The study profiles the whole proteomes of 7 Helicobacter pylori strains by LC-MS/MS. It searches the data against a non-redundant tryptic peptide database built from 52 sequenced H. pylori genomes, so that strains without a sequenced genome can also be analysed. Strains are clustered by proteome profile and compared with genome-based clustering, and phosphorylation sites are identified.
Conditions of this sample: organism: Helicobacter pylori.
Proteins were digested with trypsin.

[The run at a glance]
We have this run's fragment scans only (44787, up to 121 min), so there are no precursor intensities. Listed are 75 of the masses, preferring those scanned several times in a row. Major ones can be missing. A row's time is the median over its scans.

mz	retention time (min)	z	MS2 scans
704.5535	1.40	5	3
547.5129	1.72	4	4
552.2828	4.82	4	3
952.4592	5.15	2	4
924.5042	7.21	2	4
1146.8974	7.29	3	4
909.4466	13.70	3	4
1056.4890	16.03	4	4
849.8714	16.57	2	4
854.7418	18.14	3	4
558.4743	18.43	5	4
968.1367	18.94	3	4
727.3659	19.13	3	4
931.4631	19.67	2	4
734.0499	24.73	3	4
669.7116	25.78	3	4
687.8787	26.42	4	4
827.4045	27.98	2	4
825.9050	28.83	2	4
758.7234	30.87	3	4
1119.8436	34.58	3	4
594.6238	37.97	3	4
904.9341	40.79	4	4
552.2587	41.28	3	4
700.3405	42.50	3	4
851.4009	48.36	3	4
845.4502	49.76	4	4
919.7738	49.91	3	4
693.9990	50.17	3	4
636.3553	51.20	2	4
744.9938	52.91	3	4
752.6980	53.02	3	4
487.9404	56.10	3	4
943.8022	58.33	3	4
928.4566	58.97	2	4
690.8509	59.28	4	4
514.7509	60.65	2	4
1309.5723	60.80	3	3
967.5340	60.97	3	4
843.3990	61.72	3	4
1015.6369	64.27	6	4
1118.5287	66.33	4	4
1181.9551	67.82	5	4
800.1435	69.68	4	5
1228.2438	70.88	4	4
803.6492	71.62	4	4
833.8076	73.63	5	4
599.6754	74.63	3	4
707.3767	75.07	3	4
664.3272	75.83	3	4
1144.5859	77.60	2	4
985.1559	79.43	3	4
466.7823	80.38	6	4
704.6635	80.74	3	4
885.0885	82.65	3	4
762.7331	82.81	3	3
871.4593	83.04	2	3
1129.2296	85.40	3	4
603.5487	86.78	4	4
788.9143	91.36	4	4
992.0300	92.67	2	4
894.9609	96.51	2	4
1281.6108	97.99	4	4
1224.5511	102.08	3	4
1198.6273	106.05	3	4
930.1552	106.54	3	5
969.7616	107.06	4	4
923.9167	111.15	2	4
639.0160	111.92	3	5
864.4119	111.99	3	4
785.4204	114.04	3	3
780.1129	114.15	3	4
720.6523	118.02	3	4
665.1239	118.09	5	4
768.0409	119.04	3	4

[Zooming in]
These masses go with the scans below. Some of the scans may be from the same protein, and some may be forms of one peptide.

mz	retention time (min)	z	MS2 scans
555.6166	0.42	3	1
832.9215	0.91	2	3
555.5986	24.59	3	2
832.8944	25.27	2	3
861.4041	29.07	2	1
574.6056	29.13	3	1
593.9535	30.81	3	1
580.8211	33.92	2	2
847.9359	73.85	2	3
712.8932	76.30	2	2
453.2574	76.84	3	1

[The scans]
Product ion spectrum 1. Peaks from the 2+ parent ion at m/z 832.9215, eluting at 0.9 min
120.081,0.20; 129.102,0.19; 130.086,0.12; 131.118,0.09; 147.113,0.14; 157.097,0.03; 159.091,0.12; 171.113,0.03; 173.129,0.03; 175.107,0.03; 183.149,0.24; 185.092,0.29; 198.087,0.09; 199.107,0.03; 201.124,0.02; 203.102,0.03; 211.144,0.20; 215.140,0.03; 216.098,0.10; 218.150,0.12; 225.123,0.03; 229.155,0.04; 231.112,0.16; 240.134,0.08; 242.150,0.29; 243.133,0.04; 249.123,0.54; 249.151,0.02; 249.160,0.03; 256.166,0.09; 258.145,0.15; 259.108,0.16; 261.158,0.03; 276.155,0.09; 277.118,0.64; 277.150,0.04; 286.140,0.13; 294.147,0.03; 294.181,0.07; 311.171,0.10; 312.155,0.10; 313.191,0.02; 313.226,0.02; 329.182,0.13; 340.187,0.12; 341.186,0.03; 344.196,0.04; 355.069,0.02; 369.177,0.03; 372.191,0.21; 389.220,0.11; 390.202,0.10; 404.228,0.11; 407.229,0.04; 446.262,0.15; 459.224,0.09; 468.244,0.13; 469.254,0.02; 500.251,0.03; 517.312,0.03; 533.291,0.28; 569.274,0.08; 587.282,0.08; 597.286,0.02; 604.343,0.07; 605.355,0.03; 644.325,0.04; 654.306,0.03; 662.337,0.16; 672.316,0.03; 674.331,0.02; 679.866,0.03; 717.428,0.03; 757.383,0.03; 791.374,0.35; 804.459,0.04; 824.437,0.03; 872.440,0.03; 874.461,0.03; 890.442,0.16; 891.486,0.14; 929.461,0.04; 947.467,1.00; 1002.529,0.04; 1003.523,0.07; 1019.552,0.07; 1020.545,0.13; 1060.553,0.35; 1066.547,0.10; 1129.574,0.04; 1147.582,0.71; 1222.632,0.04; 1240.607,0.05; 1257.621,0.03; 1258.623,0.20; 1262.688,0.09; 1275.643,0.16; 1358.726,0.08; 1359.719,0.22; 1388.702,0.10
Putative IDs:
* EFLQSLGVEESGLEK - 99%
Source protein: Ribosome-binding ATPase YchF (ychF, A0AAE7P4H9)
Peak identities:
  147.113 y1
  276.155 y2
  446.262 y4
  533.291 y5
  662.337 y6
  791.374 y7
  890.442 y8
  947.467 y9
  1060.553 y10
  1147.582 y11
  1275.643 y12
  277.118 b2
  390.202 b3
  874.461 b8
  129.102 y1-H2O
  130.086 y1-NH3
  258.145 y2-H2O
  644.325 y6-H2O
  872.440 y8-H2O
  929.461 y9-H2O
  1129.574 y11-H2O
  1257.621 y12-H2O
  1258.623 y12-NH3
  259.108 b2-H2O
  372.191 b3-H2O
  500.251 b4-H2O
  587.282 b5-H2O
  757.383 b7-H2O
  249.123 a2
  157.097 internal GV
  171.113 internal LG
  173.129 internal SL-CO
  198.087 internal QS-H2O
  201.124 internal SL
  215.140 internal LE-CO
  216.098 internal QS
  225.123 internal LE-H2O
  242.150 internal LQ
  243.133 internal LE
  261.158 internal FL
  286.140 internal GVE
  311.171 internal LQS-H2O
  329.182 internal LQS
  389.220 internal FLQ
  120.081 F immonium

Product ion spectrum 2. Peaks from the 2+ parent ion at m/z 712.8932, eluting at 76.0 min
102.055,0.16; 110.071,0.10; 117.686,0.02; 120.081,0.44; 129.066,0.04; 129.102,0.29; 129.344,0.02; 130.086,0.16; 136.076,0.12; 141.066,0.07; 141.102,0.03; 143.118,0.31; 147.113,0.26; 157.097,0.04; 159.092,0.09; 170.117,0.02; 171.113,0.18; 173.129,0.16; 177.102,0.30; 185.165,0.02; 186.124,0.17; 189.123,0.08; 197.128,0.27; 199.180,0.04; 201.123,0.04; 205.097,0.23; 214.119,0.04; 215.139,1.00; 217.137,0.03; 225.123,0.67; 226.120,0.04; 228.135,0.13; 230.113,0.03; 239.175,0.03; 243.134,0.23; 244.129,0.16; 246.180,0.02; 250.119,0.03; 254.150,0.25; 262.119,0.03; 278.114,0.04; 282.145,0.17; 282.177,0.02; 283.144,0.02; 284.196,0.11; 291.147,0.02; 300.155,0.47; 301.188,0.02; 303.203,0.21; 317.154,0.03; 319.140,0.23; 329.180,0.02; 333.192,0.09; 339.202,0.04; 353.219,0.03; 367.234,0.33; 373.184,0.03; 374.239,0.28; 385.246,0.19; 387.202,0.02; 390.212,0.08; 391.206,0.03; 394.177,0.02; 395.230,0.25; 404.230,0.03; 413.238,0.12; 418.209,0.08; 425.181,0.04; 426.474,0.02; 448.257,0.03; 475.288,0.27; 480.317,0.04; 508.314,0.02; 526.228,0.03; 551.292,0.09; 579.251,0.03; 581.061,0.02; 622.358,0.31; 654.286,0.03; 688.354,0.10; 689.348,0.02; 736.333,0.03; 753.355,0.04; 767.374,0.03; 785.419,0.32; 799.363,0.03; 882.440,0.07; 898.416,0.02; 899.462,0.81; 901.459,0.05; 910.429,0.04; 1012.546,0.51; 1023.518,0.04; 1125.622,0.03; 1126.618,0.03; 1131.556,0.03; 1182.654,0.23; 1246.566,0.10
Putative IDs:
* ELGLINYFTAGVK - 99%
Source protein: Ribosome-binding ATPase YchF (ychF, A0AAE7P4H9)
Peak identities:
  147.113 y1
  246.180 y2
  303.203 y3
  374.239 y4
  475.288 y5
  622.358 y6
  785.419 y7
  899.462 y8
  1012.546 y9
  1125.622 y10
  1182.654 y11
  243.134 b2
  300.155 b3
  413.238 b4
  129.102 y1-H2O
  130.086 y1-NH3
  882.440 y8-NH3
  225.123 b2-H2O
  282.145 b3-H2O
  395.230 b4-H2O
  508.314 b5-H2O
  102.055 a1
  215.139 a2
  385.246 a4
  129.066 internal AG
  143.118 internal LG-CO
  157.097 internal GV
  171.113 internal LG
  228.135 internal IN
  230.113 internal TAG
  250.119 internal NY-CO
  278.114 internal NY
  284.196 internal LGL
  329.180 internal TAGV
  425.181 internal NYF
  526.228 internal NYFT
  120.081 F immonium
  136.076 Y immonium
  1126.618 y10 iso1
Probable second peptide in the scan: GFNVIGVSIDSEQVHFAWK, 3+, precursor 711.70. Ions: b2 205.097, b3 319.140, y2 333.192, y3 404.230, b4 418.209, y5 688.354, y9 1131.556

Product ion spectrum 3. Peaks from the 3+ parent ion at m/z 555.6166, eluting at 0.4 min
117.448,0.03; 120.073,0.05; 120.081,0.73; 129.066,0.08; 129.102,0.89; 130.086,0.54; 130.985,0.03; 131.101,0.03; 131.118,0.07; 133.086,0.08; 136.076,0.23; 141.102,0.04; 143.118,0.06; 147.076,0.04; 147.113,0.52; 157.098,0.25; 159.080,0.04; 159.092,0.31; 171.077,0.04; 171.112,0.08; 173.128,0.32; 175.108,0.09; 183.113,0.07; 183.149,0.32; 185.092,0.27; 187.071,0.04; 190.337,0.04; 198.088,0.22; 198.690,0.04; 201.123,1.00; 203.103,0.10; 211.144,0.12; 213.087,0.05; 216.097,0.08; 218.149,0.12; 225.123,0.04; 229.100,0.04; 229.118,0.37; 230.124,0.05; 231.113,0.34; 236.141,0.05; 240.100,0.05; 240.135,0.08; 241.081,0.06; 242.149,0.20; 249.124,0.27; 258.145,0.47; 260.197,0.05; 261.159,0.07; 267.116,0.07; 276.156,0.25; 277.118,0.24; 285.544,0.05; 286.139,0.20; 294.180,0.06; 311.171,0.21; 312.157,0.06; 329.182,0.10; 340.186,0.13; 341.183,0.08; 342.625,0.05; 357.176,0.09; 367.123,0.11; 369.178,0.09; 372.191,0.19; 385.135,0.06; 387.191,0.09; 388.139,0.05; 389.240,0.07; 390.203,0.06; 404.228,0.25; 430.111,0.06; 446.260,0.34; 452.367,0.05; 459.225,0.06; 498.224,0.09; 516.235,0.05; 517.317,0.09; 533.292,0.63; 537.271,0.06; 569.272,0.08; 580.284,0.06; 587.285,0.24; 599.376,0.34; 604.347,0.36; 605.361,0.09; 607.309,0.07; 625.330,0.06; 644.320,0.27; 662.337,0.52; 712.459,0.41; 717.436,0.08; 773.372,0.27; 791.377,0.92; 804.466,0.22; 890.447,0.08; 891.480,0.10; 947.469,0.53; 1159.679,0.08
Same neutral mass as scan 1, in a different charge state and at about the same time. The peaks in common include scan 1's y1, y2, y4, y5, y6, y7, y8 and y9.
Putative IDs:
* EFLQSLGVEESGLEK - 99%
Source protein: Ribosome-binding ATPase YchF (ychF, A0AAE7P4H9)
Peak identities:
  147.113 y1
  276.156 y2
  389.240 y3
  446.260 y4
  533.292 y5
  662.337 y6
  791.377 y7
  890.447 y8
  947.469 y9
  277.118 b2
  390.203 b3
  129.102 y1-H2O
  130.086 y1-NH3
  258.145 y2-H2O
  644.320 y6-H2O
  773.372 y7-H2O
  387.191 y7-H2O++
  372.191 b3-H2O
  587.285 b5-H2O
  249.124 a2
  143.118 internal LG-CO
  157.098 internal GV
  171.112 internal LG
  173.128 internal SL-CO
  183.113 internal SL-H2O
  198.088 internal QS-H2O
  201.123 internal SL
  216.097 internal QS
  229.118 internal VE
  242.149 internal LQ
  261.159 internal FL
  286.139 internal GVE
  311.171 internal LQS-H2O
  329.182 internal LQS
  120.081 F immonium
  230.124 internal VE iso1

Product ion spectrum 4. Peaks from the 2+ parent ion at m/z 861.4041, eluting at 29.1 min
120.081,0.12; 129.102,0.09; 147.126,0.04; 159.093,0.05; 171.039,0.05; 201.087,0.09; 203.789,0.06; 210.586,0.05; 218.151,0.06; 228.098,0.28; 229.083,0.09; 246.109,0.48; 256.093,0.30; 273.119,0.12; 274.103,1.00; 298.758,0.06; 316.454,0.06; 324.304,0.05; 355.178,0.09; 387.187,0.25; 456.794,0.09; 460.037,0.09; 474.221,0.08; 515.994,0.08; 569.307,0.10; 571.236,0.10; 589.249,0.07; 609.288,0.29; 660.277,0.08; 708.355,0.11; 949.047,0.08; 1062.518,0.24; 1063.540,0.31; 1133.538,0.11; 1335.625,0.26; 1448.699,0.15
Putative IDs:
* [+57.0215]-SELSDAPAWVFEDAK - 70%
* SE[+57.0215]LSDAPAWVFEDAK - 5%
Positional isomers that this scan does not fully resolve.
Source protein: Uncharacterized protein (B0X69_02075, A0A2A6TCI9), if the peptide is right
Peak identities (first sequence):
  218.151 y2
  609.288 y5
  708.355 y6
  1062.518 y9
  1335.625 y12
  1448.699 y13
  274.103 b2
  387.187 b3
  474.221 b4
  589.249 b5
  660.277 b6
  129.102 y1-H2O
  256.093 b2-H2O
  571.236 b5-H2O
  246.109 a2
  355.178 internal PAW
  120.081 F immonium
  159.093 W immonium

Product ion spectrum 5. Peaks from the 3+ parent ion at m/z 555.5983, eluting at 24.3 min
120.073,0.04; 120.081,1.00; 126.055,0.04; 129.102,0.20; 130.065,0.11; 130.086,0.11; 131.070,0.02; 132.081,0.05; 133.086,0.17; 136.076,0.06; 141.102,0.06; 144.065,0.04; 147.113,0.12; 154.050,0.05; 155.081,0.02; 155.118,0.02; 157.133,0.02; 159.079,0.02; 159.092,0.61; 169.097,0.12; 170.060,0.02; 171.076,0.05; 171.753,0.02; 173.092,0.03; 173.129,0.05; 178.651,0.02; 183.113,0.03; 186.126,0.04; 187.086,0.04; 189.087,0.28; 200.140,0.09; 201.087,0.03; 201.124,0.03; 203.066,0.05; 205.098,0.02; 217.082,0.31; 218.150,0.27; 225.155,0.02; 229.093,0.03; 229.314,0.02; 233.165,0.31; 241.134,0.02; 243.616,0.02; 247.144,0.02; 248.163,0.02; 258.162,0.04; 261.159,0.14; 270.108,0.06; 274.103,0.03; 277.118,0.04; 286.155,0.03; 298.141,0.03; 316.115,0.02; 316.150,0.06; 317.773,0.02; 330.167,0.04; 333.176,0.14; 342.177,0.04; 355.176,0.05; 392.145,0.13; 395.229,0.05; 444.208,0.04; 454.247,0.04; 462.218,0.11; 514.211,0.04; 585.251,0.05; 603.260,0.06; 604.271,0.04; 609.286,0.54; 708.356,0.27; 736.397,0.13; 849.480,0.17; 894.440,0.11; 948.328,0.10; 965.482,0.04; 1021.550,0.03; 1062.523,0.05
Putative IDs:
* SELSDAPAWVFEDAK - 99%
Source protein: Uncharacterized protein (B0X69_02075, A0A2A6TCI9)
Peak identities:
  147.113 y1
  218.150 y2
  333.176 y3
  462.218 y4
  609.286 y5
  708.356 y6
  894.440 y7
  965.482 y8
  1062.523 y9
  217.082 b2
  330.167 b3
  603.260 b6
  129.102 y1-H2O
  130.086 y1-NH3
  200.140 y2-H2O
  201.124 y2-NH3
  316.150 y3-NH3
  444.208 y4-H2O
  514.211 b5-H2O
  585.251 b6-H2O
  189.087 a2
  141.102 internal AP-CO
  169.097 internal AP
  203.066 internal SD
  247.144 internal VF
  258.162 internal WV-CO
  274.103 internal SDA
  277.118 internal FE
  286.155 internal WV
  316.115 internal EDA
  355.176 internal PAW
  392.145 internal FED
  454.247 internal PAWV
  120.081 F immonium
  159.092 W immonium

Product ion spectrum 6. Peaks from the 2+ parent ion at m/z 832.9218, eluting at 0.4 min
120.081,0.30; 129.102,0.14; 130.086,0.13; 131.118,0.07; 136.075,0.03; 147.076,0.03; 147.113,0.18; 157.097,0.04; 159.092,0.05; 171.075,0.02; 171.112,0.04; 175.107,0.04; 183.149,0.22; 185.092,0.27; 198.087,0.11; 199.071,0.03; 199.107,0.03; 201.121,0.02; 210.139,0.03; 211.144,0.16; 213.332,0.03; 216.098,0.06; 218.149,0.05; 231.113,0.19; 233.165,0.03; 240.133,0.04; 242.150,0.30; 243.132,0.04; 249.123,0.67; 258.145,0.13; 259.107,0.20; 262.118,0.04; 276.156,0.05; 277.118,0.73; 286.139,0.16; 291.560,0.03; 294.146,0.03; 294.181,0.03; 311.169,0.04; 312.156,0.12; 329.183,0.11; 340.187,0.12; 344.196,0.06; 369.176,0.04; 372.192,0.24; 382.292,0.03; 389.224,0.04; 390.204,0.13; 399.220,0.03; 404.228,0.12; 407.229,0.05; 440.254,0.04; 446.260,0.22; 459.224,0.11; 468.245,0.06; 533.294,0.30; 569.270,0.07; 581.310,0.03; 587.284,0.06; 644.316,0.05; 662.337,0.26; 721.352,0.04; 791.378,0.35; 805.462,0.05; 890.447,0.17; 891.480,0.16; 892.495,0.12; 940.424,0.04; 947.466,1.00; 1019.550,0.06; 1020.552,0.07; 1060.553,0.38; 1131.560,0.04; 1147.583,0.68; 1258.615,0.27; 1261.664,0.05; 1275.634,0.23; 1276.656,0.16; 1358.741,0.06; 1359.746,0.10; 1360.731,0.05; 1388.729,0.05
Same precursor as scan 1. The peaks in common include that scan's y5, y6, y7, y8, y9, y10, y11 and y12.
Putative IDs:
* EFLQSLGVEESGLEK - 99%
Source protein: Ribosome-binding ATPase YchF (ychF, A0AAE7P4H9)
Peak identities:
  147.113 y1
  276.156 y2
  446.260 y4
  533.294 y5
  662.337 y6
  791.378 y7
  890.447 y8
  947.466 y9
  1060.553 y10
  1147.583 y11
  1275.634 y12
  1388.729 y13
  277.118 b2
  390.204 b3
  129.102 y1-H2O
  130.086 y1-NH3
  258.145 y2-H2O
  259.107 b2-H2O
  372.192 b3-H2O
  587.284 b5-H2O
  249.123 a2
  157.097 internal GV
  171.112 internal LG
  198.087 internal QS-H2O
  216.098 internal QS
  242.150 internal LQ
  243.132 internal LE
  286.139 internal GVE
  311.169 internal LQS-H2O
  329.183 internal LQS
  120.081 F immonium

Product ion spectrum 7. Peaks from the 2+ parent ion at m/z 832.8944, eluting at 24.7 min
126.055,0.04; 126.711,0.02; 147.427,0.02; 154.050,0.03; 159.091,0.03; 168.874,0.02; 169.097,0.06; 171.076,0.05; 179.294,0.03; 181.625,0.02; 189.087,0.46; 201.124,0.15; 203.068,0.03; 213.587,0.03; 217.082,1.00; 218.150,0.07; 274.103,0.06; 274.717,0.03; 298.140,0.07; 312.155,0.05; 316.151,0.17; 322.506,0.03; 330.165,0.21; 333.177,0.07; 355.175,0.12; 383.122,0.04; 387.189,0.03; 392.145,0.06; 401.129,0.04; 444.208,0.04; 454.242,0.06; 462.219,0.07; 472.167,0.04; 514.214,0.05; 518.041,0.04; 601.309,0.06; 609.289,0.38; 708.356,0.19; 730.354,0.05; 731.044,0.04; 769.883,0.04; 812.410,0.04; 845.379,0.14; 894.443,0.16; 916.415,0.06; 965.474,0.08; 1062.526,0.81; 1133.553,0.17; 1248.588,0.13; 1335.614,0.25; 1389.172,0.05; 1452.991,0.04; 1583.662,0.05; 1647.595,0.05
The same neutral mass as scan 5, at another charge and at about the same time. Shared peaks include scan 5's y2, y3, y4, y5, y6, y7, y8 and y9.
Putative IDs:
* SELSDAPAWVFEDAK - 99%
Source protein: Uncharacterized protein (B0X69_02075, A0A2A6TCI9)
Peak identities:
  218.150 y2
  333.177 y3
  462.219 y4
  609.289 y5
  708.356 y6
  894.443 y7
  965.474 y8
  1062.526 y9
  1133.553 y10
  1248.588 y11
  1335.614 y12
  217.082 b2
  330.165 b3
  201.124 y2-NH3
  316.151 y3-NH3
  444.208 y4-H2O
  312.155 b3-H2O
  514.214 b5-H2O
  189.087 a2
  169.097 internal AP
  203.068 internal SD
  274.103 internal SDA
  355.175 internal PAW
  387.189 internal LSDA
  392.145 internal FED
  454.242 internal PAWV
  601.309 internal PAWVF
  730.354 internal PAWVFE
  159.091 W immonium

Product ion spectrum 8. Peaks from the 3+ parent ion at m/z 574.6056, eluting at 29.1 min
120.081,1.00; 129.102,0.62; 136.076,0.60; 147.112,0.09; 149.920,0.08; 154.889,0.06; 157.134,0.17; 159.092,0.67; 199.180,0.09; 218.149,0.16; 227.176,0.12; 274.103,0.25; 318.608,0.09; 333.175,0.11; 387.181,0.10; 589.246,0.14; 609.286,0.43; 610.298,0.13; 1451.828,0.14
Against scan 7, the neutral mass is about 57.02 Da heavier. The peaks in common include that scan's y2, y3 and y5. Moved by the same mass: that scan's b2 to 274.103, b3 to 387.181.
Putative IDs:
* [+57.0215]-SELSDAPAWVFEDAK - 70%
* SE[+57.0215]LSDAPAWVFEDAK - 5%
Positional isomers that this scan does not fully resolve.
Source protein: Uncharacterized protein (B0X69_02075, A0A2A6TCI9), if the peptide is right
Peak identities (first sequence):
  147.112 y1
  218.149 y2
  333.175 y3
  609.286 y5
  274.103 b2
  387.181 b3
  589.246 b5
  129.102 y1-H2O
  120.081 F immonium
  159.092 W immonium

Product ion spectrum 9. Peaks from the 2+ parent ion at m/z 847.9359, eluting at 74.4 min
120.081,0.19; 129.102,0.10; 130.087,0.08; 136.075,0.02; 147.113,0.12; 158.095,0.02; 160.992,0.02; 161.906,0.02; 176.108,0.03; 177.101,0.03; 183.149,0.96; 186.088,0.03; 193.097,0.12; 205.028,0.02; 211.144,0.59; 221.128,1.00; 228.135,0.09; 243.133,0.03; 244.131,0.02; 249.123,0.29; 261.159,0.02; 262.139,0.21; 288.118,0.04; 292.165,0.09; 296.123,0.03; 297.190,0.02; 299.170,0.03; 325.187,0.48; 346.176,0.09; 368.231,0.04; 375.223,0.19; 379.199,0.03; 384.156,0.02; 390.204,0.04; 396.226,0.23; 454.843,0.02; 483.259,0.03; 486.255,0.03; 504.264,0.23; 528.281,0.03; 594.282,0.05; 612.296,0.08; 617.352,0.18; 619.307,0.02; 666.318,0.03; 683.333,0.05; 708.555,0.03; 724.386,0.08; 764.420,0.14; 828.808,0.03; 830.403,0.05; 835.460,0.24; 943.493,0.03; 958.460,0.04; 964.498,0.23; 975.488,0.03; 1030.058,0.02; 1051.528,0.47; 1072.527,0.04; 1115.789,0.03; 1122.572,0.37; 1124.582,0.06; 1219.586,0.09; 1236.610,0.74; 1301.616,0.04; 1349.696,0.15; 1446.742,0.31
Putative IDs:
* TFPLNASEAFLELDK - 99%
Source protein: Ribosome-binding ATPase YchF (ychF, A0AAE7P4H9)
Peak identities:
  147.113 y1
  262.139 y2
  375.223 y3
  504.264 y4
  617.352 y5
  764.420 y6
  835.460 y7
  964.498 y8
  1051.528 y9
  1122.572 y10
  1236.610 y11
  1349.696 y12
  1446.742 y13
  249.123 b2
  346.176 b3
  129.102 y1-H2O
  130.087 y1-NH3
  244.131 y2-H2O
  486.255 y4-H2O
  1219.586 y11-NH3
  221.128 a2
  183.149 internal PL-CO
  186.088 internal NA
  211.144 internal PL
  228.135 internal LN
  243.133 internal LE
  261.159 internal FL
  288.118 internal ASE
  299.170 internal LNA
  325.187 internal PLN
  390.204 internal FLE
  396.226 internal PLNA
  483.259 internal PLNAS
  612.296 internal PLNASE
  120.081 F immonium

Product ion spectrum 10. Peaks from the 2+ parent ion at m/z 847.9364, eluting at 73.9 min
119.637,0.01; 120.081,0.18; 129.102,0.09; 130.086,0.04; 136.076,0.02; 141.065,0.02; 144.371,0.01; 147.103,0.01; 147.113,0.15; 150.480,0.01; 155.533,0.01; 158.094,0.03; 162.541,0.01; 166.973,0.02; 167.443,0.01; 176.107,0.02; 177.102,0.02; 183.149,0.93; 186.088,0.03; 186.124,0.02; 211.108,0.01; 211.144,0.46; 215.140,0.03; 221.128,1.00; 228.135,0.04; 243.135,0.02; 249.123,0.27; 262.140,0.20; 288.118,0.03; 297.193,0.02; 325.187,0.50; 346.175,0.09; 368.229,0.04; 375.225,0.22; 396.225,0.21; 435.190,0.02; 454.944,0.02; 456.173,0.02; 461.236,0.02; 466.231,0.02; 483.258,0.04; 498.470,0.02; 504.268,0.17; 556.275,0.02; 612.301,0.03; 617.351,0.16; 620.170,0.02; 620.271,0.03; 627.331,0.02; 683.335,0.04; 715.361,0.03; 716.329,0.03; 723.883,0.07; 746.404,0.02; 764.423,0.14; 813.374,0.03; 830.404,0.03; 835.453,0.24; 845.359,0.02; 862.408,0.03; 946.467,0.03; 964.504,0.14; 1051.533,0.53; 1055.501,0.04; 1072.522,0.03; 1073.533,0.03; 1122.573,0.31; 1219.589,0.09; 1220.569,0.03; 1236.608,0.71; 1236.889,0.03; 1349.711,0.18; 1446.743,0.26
The same precursor as scan 9. Shared peaks include that scan's y6, y7, y8, y9, y10, y11, y12 and y13.
Putative IDs:
* TFPLNASEAFLELDK - 99%
Source protein: Ribosome-binding ATPase YchF (ychF, A0AAE7P4H9)
Peak identities:
  147.113 y1
  262.140 y2
  375.225 y3
  504.268 y4
  617.351 y5
  764.423 y6
  835.453 y7
  964.504 y8
  1051.533 y9
  1122.573 y10
  1236.608 y11
  1349.711 y12
  1446.743 y13
  723.883 y13++
  249.123 b2
  346.175 b3
  129.102 y1-H2O
  130.086 y1-NH3
  746.404 y6-H2O
  1219.589 y11-NH3
  715.361 y13-NH3++
  556.275 b5-NH3
  221.128 a2
  158.094 internal NA-CO
  183.149 internal PL-CO
  186.088 internal NA
  211.144 internal PL
  215.140 internal LE-CO
  228.135 internal LN
  243.135 internal LE
  288.118 internal ASE
  325.187 internal PLN
  396.225 internal PLNA
  435.190 internal SEAF
  483.258 internal PLNAS
  612.301 internal PLNASE
  120.081 F immonium

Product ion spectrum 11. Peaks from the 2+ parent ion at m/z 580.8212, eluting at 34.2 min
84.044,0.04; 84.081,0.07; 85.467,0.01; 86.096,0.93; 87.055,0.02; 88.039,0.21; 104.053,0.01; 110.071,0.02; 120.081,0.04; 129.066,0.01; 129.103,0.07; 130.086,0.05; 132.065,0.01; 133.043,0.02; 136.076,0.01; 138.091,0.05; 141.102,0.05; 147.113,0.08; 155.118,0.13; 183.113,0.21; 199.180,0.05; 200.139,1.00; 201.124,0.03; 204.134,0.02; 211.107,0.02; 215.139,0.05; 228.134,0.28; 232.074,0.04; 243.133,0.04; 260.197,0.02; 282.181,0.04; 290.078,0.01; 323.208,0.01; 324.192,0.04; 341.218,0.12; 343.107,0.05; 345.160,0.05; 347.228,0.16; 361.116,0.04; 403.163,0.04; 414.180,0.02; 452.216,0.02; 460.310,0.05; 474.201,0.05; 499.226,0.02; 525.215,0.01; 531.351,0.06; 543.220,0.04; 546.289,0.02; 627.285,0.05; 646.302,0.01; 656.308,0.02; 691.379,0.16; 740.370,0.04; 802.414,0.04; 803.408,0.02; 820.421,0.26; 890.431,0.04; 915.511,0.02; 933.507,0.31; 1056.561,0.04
Putative IDs:
* NLLEC[+57.0215]ALSLK - 99%
Source protein: Ribosome-binding ATPase YchF (ychF, A0AAE7P4H9)
Peak identities:
  147.113 y1
  260.197 y2
  347.228 y3
  460.310 y4
  531.351 y5
  691.379 y6
  820.421 y7
  933.507 y8
  228.134 b2
  341.218 b3
  129.103 y1-H2O
  130.086 y1-NH3
  802.414 y7-H2O
  211.107 b2-NH3
  323.208 b3-H2O
  324.192 b3-NH3
  87.055 a1
  200.139 a2
  183.113 internal LS-H2O
  201.124 internal LS
  215.139 internal LE-CO
  232.074 internal C[+57.0215]A
  243.133 internal LE
  290.078 internal EC[+57.0215]
  343.107 internal EC[+57.0215]A-H2O
  345.160 internal C[+57.0215]AL
  361.116 internal EC[+57.0215]A
  403.163 internal LEC[+57.0215]
  474.201 internal LEC[+57.0215]A
  84.044 E-H2O immonium
  84.081 K-NH3 immonium
  86.096 L/I immonium
  133.043 C(cam) immonium

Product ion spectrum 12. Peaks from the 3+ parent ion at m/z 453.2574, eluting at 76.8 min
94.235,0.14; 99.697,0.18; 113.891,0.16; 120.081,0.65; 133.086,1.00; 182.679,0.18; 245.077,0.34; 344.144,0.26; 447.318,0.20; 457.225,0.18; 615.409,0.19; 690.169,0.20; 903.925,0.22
Putative IDs:
* DEVISQAIELLK - 90%
Source protein: Probable ABC transporter ATP-binding protein PEB1C (C2842_06050, A0AAN1MY97)
Peak identities:
  615.409 y5
  245.077 b2
  344.144 b3
  457.225 b4

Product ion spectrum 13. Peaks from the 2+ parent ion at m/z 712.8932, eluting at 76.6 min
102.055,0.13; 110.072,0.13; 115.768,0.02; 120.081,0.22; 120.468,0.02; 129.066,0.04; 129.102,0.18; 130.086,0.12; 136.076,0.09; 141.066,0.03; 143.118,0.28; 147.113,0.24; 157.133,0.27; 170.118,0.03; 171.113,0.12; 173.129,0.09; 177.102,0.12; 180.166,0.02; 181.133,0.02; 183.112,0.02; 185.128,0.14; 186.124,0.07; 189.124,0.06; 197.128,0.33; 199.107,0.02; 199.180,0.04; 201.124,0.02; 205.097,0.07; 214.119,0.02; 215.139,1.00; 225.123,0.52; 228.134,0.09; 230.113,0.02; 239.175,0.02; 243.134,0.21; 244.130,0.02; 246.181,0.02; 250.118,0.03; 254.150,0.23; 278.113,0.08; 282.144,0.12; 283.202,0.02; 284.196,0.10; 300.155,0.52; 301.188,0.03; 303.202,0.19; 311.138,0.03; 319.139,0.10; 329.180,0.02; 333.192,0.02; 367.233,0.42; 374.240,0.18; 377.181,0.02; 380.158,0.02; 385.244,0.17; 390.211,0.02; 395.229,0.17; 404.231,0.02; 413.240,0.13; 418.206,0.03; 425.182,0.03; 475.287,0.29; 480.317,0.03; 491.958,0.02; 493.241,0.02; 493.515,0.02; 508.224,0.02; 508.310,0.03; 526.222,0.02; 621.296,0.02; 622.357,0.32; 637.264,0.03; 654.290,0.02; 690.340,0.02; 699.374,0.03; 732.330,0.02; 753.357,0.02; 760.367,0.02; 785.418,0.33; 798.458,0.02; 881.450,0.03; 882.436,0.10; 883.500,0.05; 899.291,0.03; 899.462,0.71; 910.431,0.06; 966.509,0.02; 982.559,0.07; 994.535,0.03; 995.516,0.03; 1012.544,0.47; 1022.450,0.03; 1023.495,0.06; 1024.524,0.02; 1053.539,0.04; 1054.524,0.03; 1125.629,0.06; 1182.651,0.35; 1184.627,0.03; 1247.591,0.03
The same precursor as scan 2. The peaks in common include that scan's y4, y5, y6, y7, y8, y9, y10 and y11.
Putative IDs:
* ELGLINYFTAGVK - 99%
Source protein: Ribosome-binding ATPase YchF (ychF, A0AAE7P4H9)
Peak identities:
  147.113 y1
  246.181 y2
  303.202 y3
  374.240 y4
  475.287 y5
  622.357 y6
  785.418 y7
  899.462 y8
  1012.544 y9
  1125.629 y10
  1182.651 y11
  243.134 b2
  300.155 b3
  413.240 b4
  129.102 y1-H2O
  130.086 y1-NH3
  881.450 y8-H2O
  882.436 y8-NH3
  994.535 y9-H2O
  995.516 y9-NH3
  225.123 b2-H2O
  282.144 b3-H2O
  395.229 b4-H2O
  508.310 b5-H2O
  102.055 a1
  215.139 a2
  385.244 a4
  129.066 internal AG
  143.118 internal LG-CO
  171.113 internal LG
  228.134 internal IN
  230.113 internal TAG
  250.118 internal NY-CO
  278.113 internal NY
  284.196 internal LGL
  311.138 internal YF
  329.180 internal TAGV
  377.181 internal FTAG
  425.182 internal NYF
  120.081 F immonium
  136.076 Y immonium

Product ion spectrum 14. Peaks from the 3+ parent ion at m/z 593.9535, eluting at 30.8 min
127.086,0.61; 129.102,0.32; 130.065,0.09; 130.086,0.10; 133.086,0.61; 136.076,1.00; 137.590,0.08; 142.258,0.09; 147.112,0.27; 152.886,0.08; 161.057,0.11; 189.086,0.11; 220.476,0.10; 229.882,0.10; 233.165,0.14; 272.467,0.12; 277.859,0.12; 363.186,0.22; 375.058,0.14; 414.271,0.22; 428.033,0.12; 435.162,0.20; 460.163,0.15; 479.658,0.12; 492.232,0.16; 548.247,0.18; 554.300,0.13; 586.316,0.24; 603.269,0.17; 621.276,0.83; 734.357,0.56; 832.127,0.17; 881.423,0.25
Putative IDs:
* EDAHLLYGFLEESEK - 90%
Source protein: Holliday junction branch migration complex subunit RuvA (ruvA, Q9ZKW9)
Peak identities:
  147.112 y1
  363.186 y3
  492.232 y4
  621.276 y5
  734.357 y6
  881.423 y7
  129.102 y1-H2O
  130.086 y1-NH3
  603.269 y5-H2O
  435.162 b4-H2O
  548.247 b5-H2O
  136.076 Y immonium

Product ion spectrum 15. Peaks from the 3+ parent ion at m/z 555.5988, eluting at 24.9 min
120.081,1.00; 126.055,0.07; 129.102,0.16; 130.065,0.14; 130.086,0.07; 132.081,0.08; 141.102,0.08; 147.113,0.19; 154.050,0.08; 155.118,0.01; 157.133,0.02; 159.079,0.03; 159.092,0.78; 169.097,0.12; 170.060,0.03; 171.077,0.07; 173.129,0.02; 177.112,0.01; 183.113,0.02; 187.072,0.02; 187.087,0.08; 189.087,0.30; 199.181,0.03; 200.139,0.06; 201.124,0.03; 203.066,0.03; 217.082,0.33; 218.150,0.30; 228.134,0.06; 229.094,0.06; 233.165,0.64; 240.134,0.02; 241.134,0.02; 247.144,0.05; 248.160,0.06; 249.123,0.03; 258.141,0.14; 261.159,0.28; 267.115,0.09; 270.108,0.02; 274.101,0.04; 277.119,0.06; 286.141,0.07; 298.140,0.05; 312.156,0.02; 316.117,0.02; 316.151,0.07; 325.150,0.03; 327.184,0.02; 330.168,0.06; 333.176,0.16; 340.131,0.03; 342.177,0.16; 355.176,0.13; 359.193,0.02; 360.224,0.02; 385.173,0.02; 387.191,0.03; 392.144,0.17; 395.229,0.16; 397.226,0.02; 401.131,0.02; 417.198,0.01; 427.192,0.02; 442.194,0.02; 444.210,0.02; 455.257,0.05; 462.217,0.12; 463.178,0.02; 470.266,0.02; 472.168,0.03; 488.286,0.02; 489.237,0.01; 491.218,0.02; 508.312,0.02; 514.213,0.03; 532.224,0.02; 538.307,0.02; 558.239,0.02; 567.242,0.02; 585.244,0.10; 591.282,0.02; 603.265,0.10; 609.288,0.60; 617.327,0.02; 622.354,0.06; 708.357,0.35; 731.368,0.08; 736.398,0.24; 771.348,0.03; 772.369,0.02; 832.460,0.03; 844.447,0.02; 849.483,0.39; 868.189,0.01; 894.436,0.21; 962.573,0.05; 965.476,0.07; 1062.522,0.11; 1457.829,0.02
The same neutral mass as scan 7, at another charge and at about the same time. Recurring here: that scan's y2, y3, y4, y5, y6, y7, y8 and y9.
Putative IDs:
* SELSDAPAWVFEDAK - 99%
Source protein: Uncharacterized protein (B0X69_02075, A0A2A6TCI9)
Peak identities:
  147.113 y1
  218.150 y2
  333.176 y3
  462.217 y4
  609.288 y5
  708.357 y6
  894.436 y7
  965.476 y8
  1062.522 y9
  217.082 b2
  330.168 b3
  417.198 b4
  532.224 b5
  603.265 b6
  771.348 b8
  129.102 y1-H2O
  130.086 y1-NH3
  200.139 y2-H2O
  201.124 y2-NH3
  316.151 y3-NH3
  444.210 y4-H2O
  591.282 y5-H2O
  312.156 b3-H2O
  514.213 b5-H2O
  189.087 a2
  141.102 internal AP-CO
  169.097 internal AP
  187.072 internal DA
  203.066 internal SD
  240.134 internal APA
  247.144 internal VF
  249.123 internal FE-CO
  274.101 internal SDA
  277.119 internal FE
  355.176 internal PAW
  387.191 internal LSDA
  392.144 internal FED
  120.081 F immonium
  159.092 W immonium

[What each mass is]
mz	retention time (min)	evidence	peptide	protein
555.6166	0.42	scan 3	EFLQSLGVEESGLEK	ychF
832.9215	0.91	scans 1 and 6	EFLQSLGVEESGLEK	ychF
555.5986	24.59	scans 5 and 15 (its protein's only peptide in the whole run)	SELSDAPAWVFEDAK	Uncharacterized protein (A0A2A6TCI9) (rests on one peptide)
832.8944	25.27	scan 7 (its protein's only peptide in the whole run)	SELSDAPAWVFEDAK	Uncharacterized protein (A0A2A6TCI9) (rests on one peptide)
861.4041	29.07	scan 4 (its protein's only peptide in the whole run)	[+57.0215]-SELSDAPAWVFEDAK (uncertain)	Uncharacterized protein (A0A2A6TCI9), if the peptide is right (rests on one peptide)
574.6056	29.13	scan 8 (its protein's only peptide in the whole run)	[+57.0215]-SELSDAPAWVFEDAK (uncertain)	Uncharacterized protein (A0A2A6TCI9), if the peptide is right (rests on one peptide)
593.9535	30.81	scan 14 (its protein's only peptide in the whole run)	EDAHLLYGFLEESEK	ruvA (rests on one peptide)
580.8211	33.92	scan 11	NLLEC[+57.0215]ALSLK	ychF
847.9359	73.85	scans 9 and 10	TFPLNASEAFLELDK	ychF
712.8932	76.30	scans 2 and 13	ELGLINYFTAGVK	ychF
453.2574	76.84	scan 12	DEVISQAIELLK	Probable ABC transporter ATP-binding protein PEB1C (A0AAN1MY97)

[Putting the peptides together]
- Scans 1, 2, 3, 6, 9, 10, 11 and 13: 4 peptides of Ribosome-binding ATPase YchF (ychF, A0AAE7P4H9). These scans cover residues 160-169, 180-194, 257-271 and 279-291 of its 366 residues.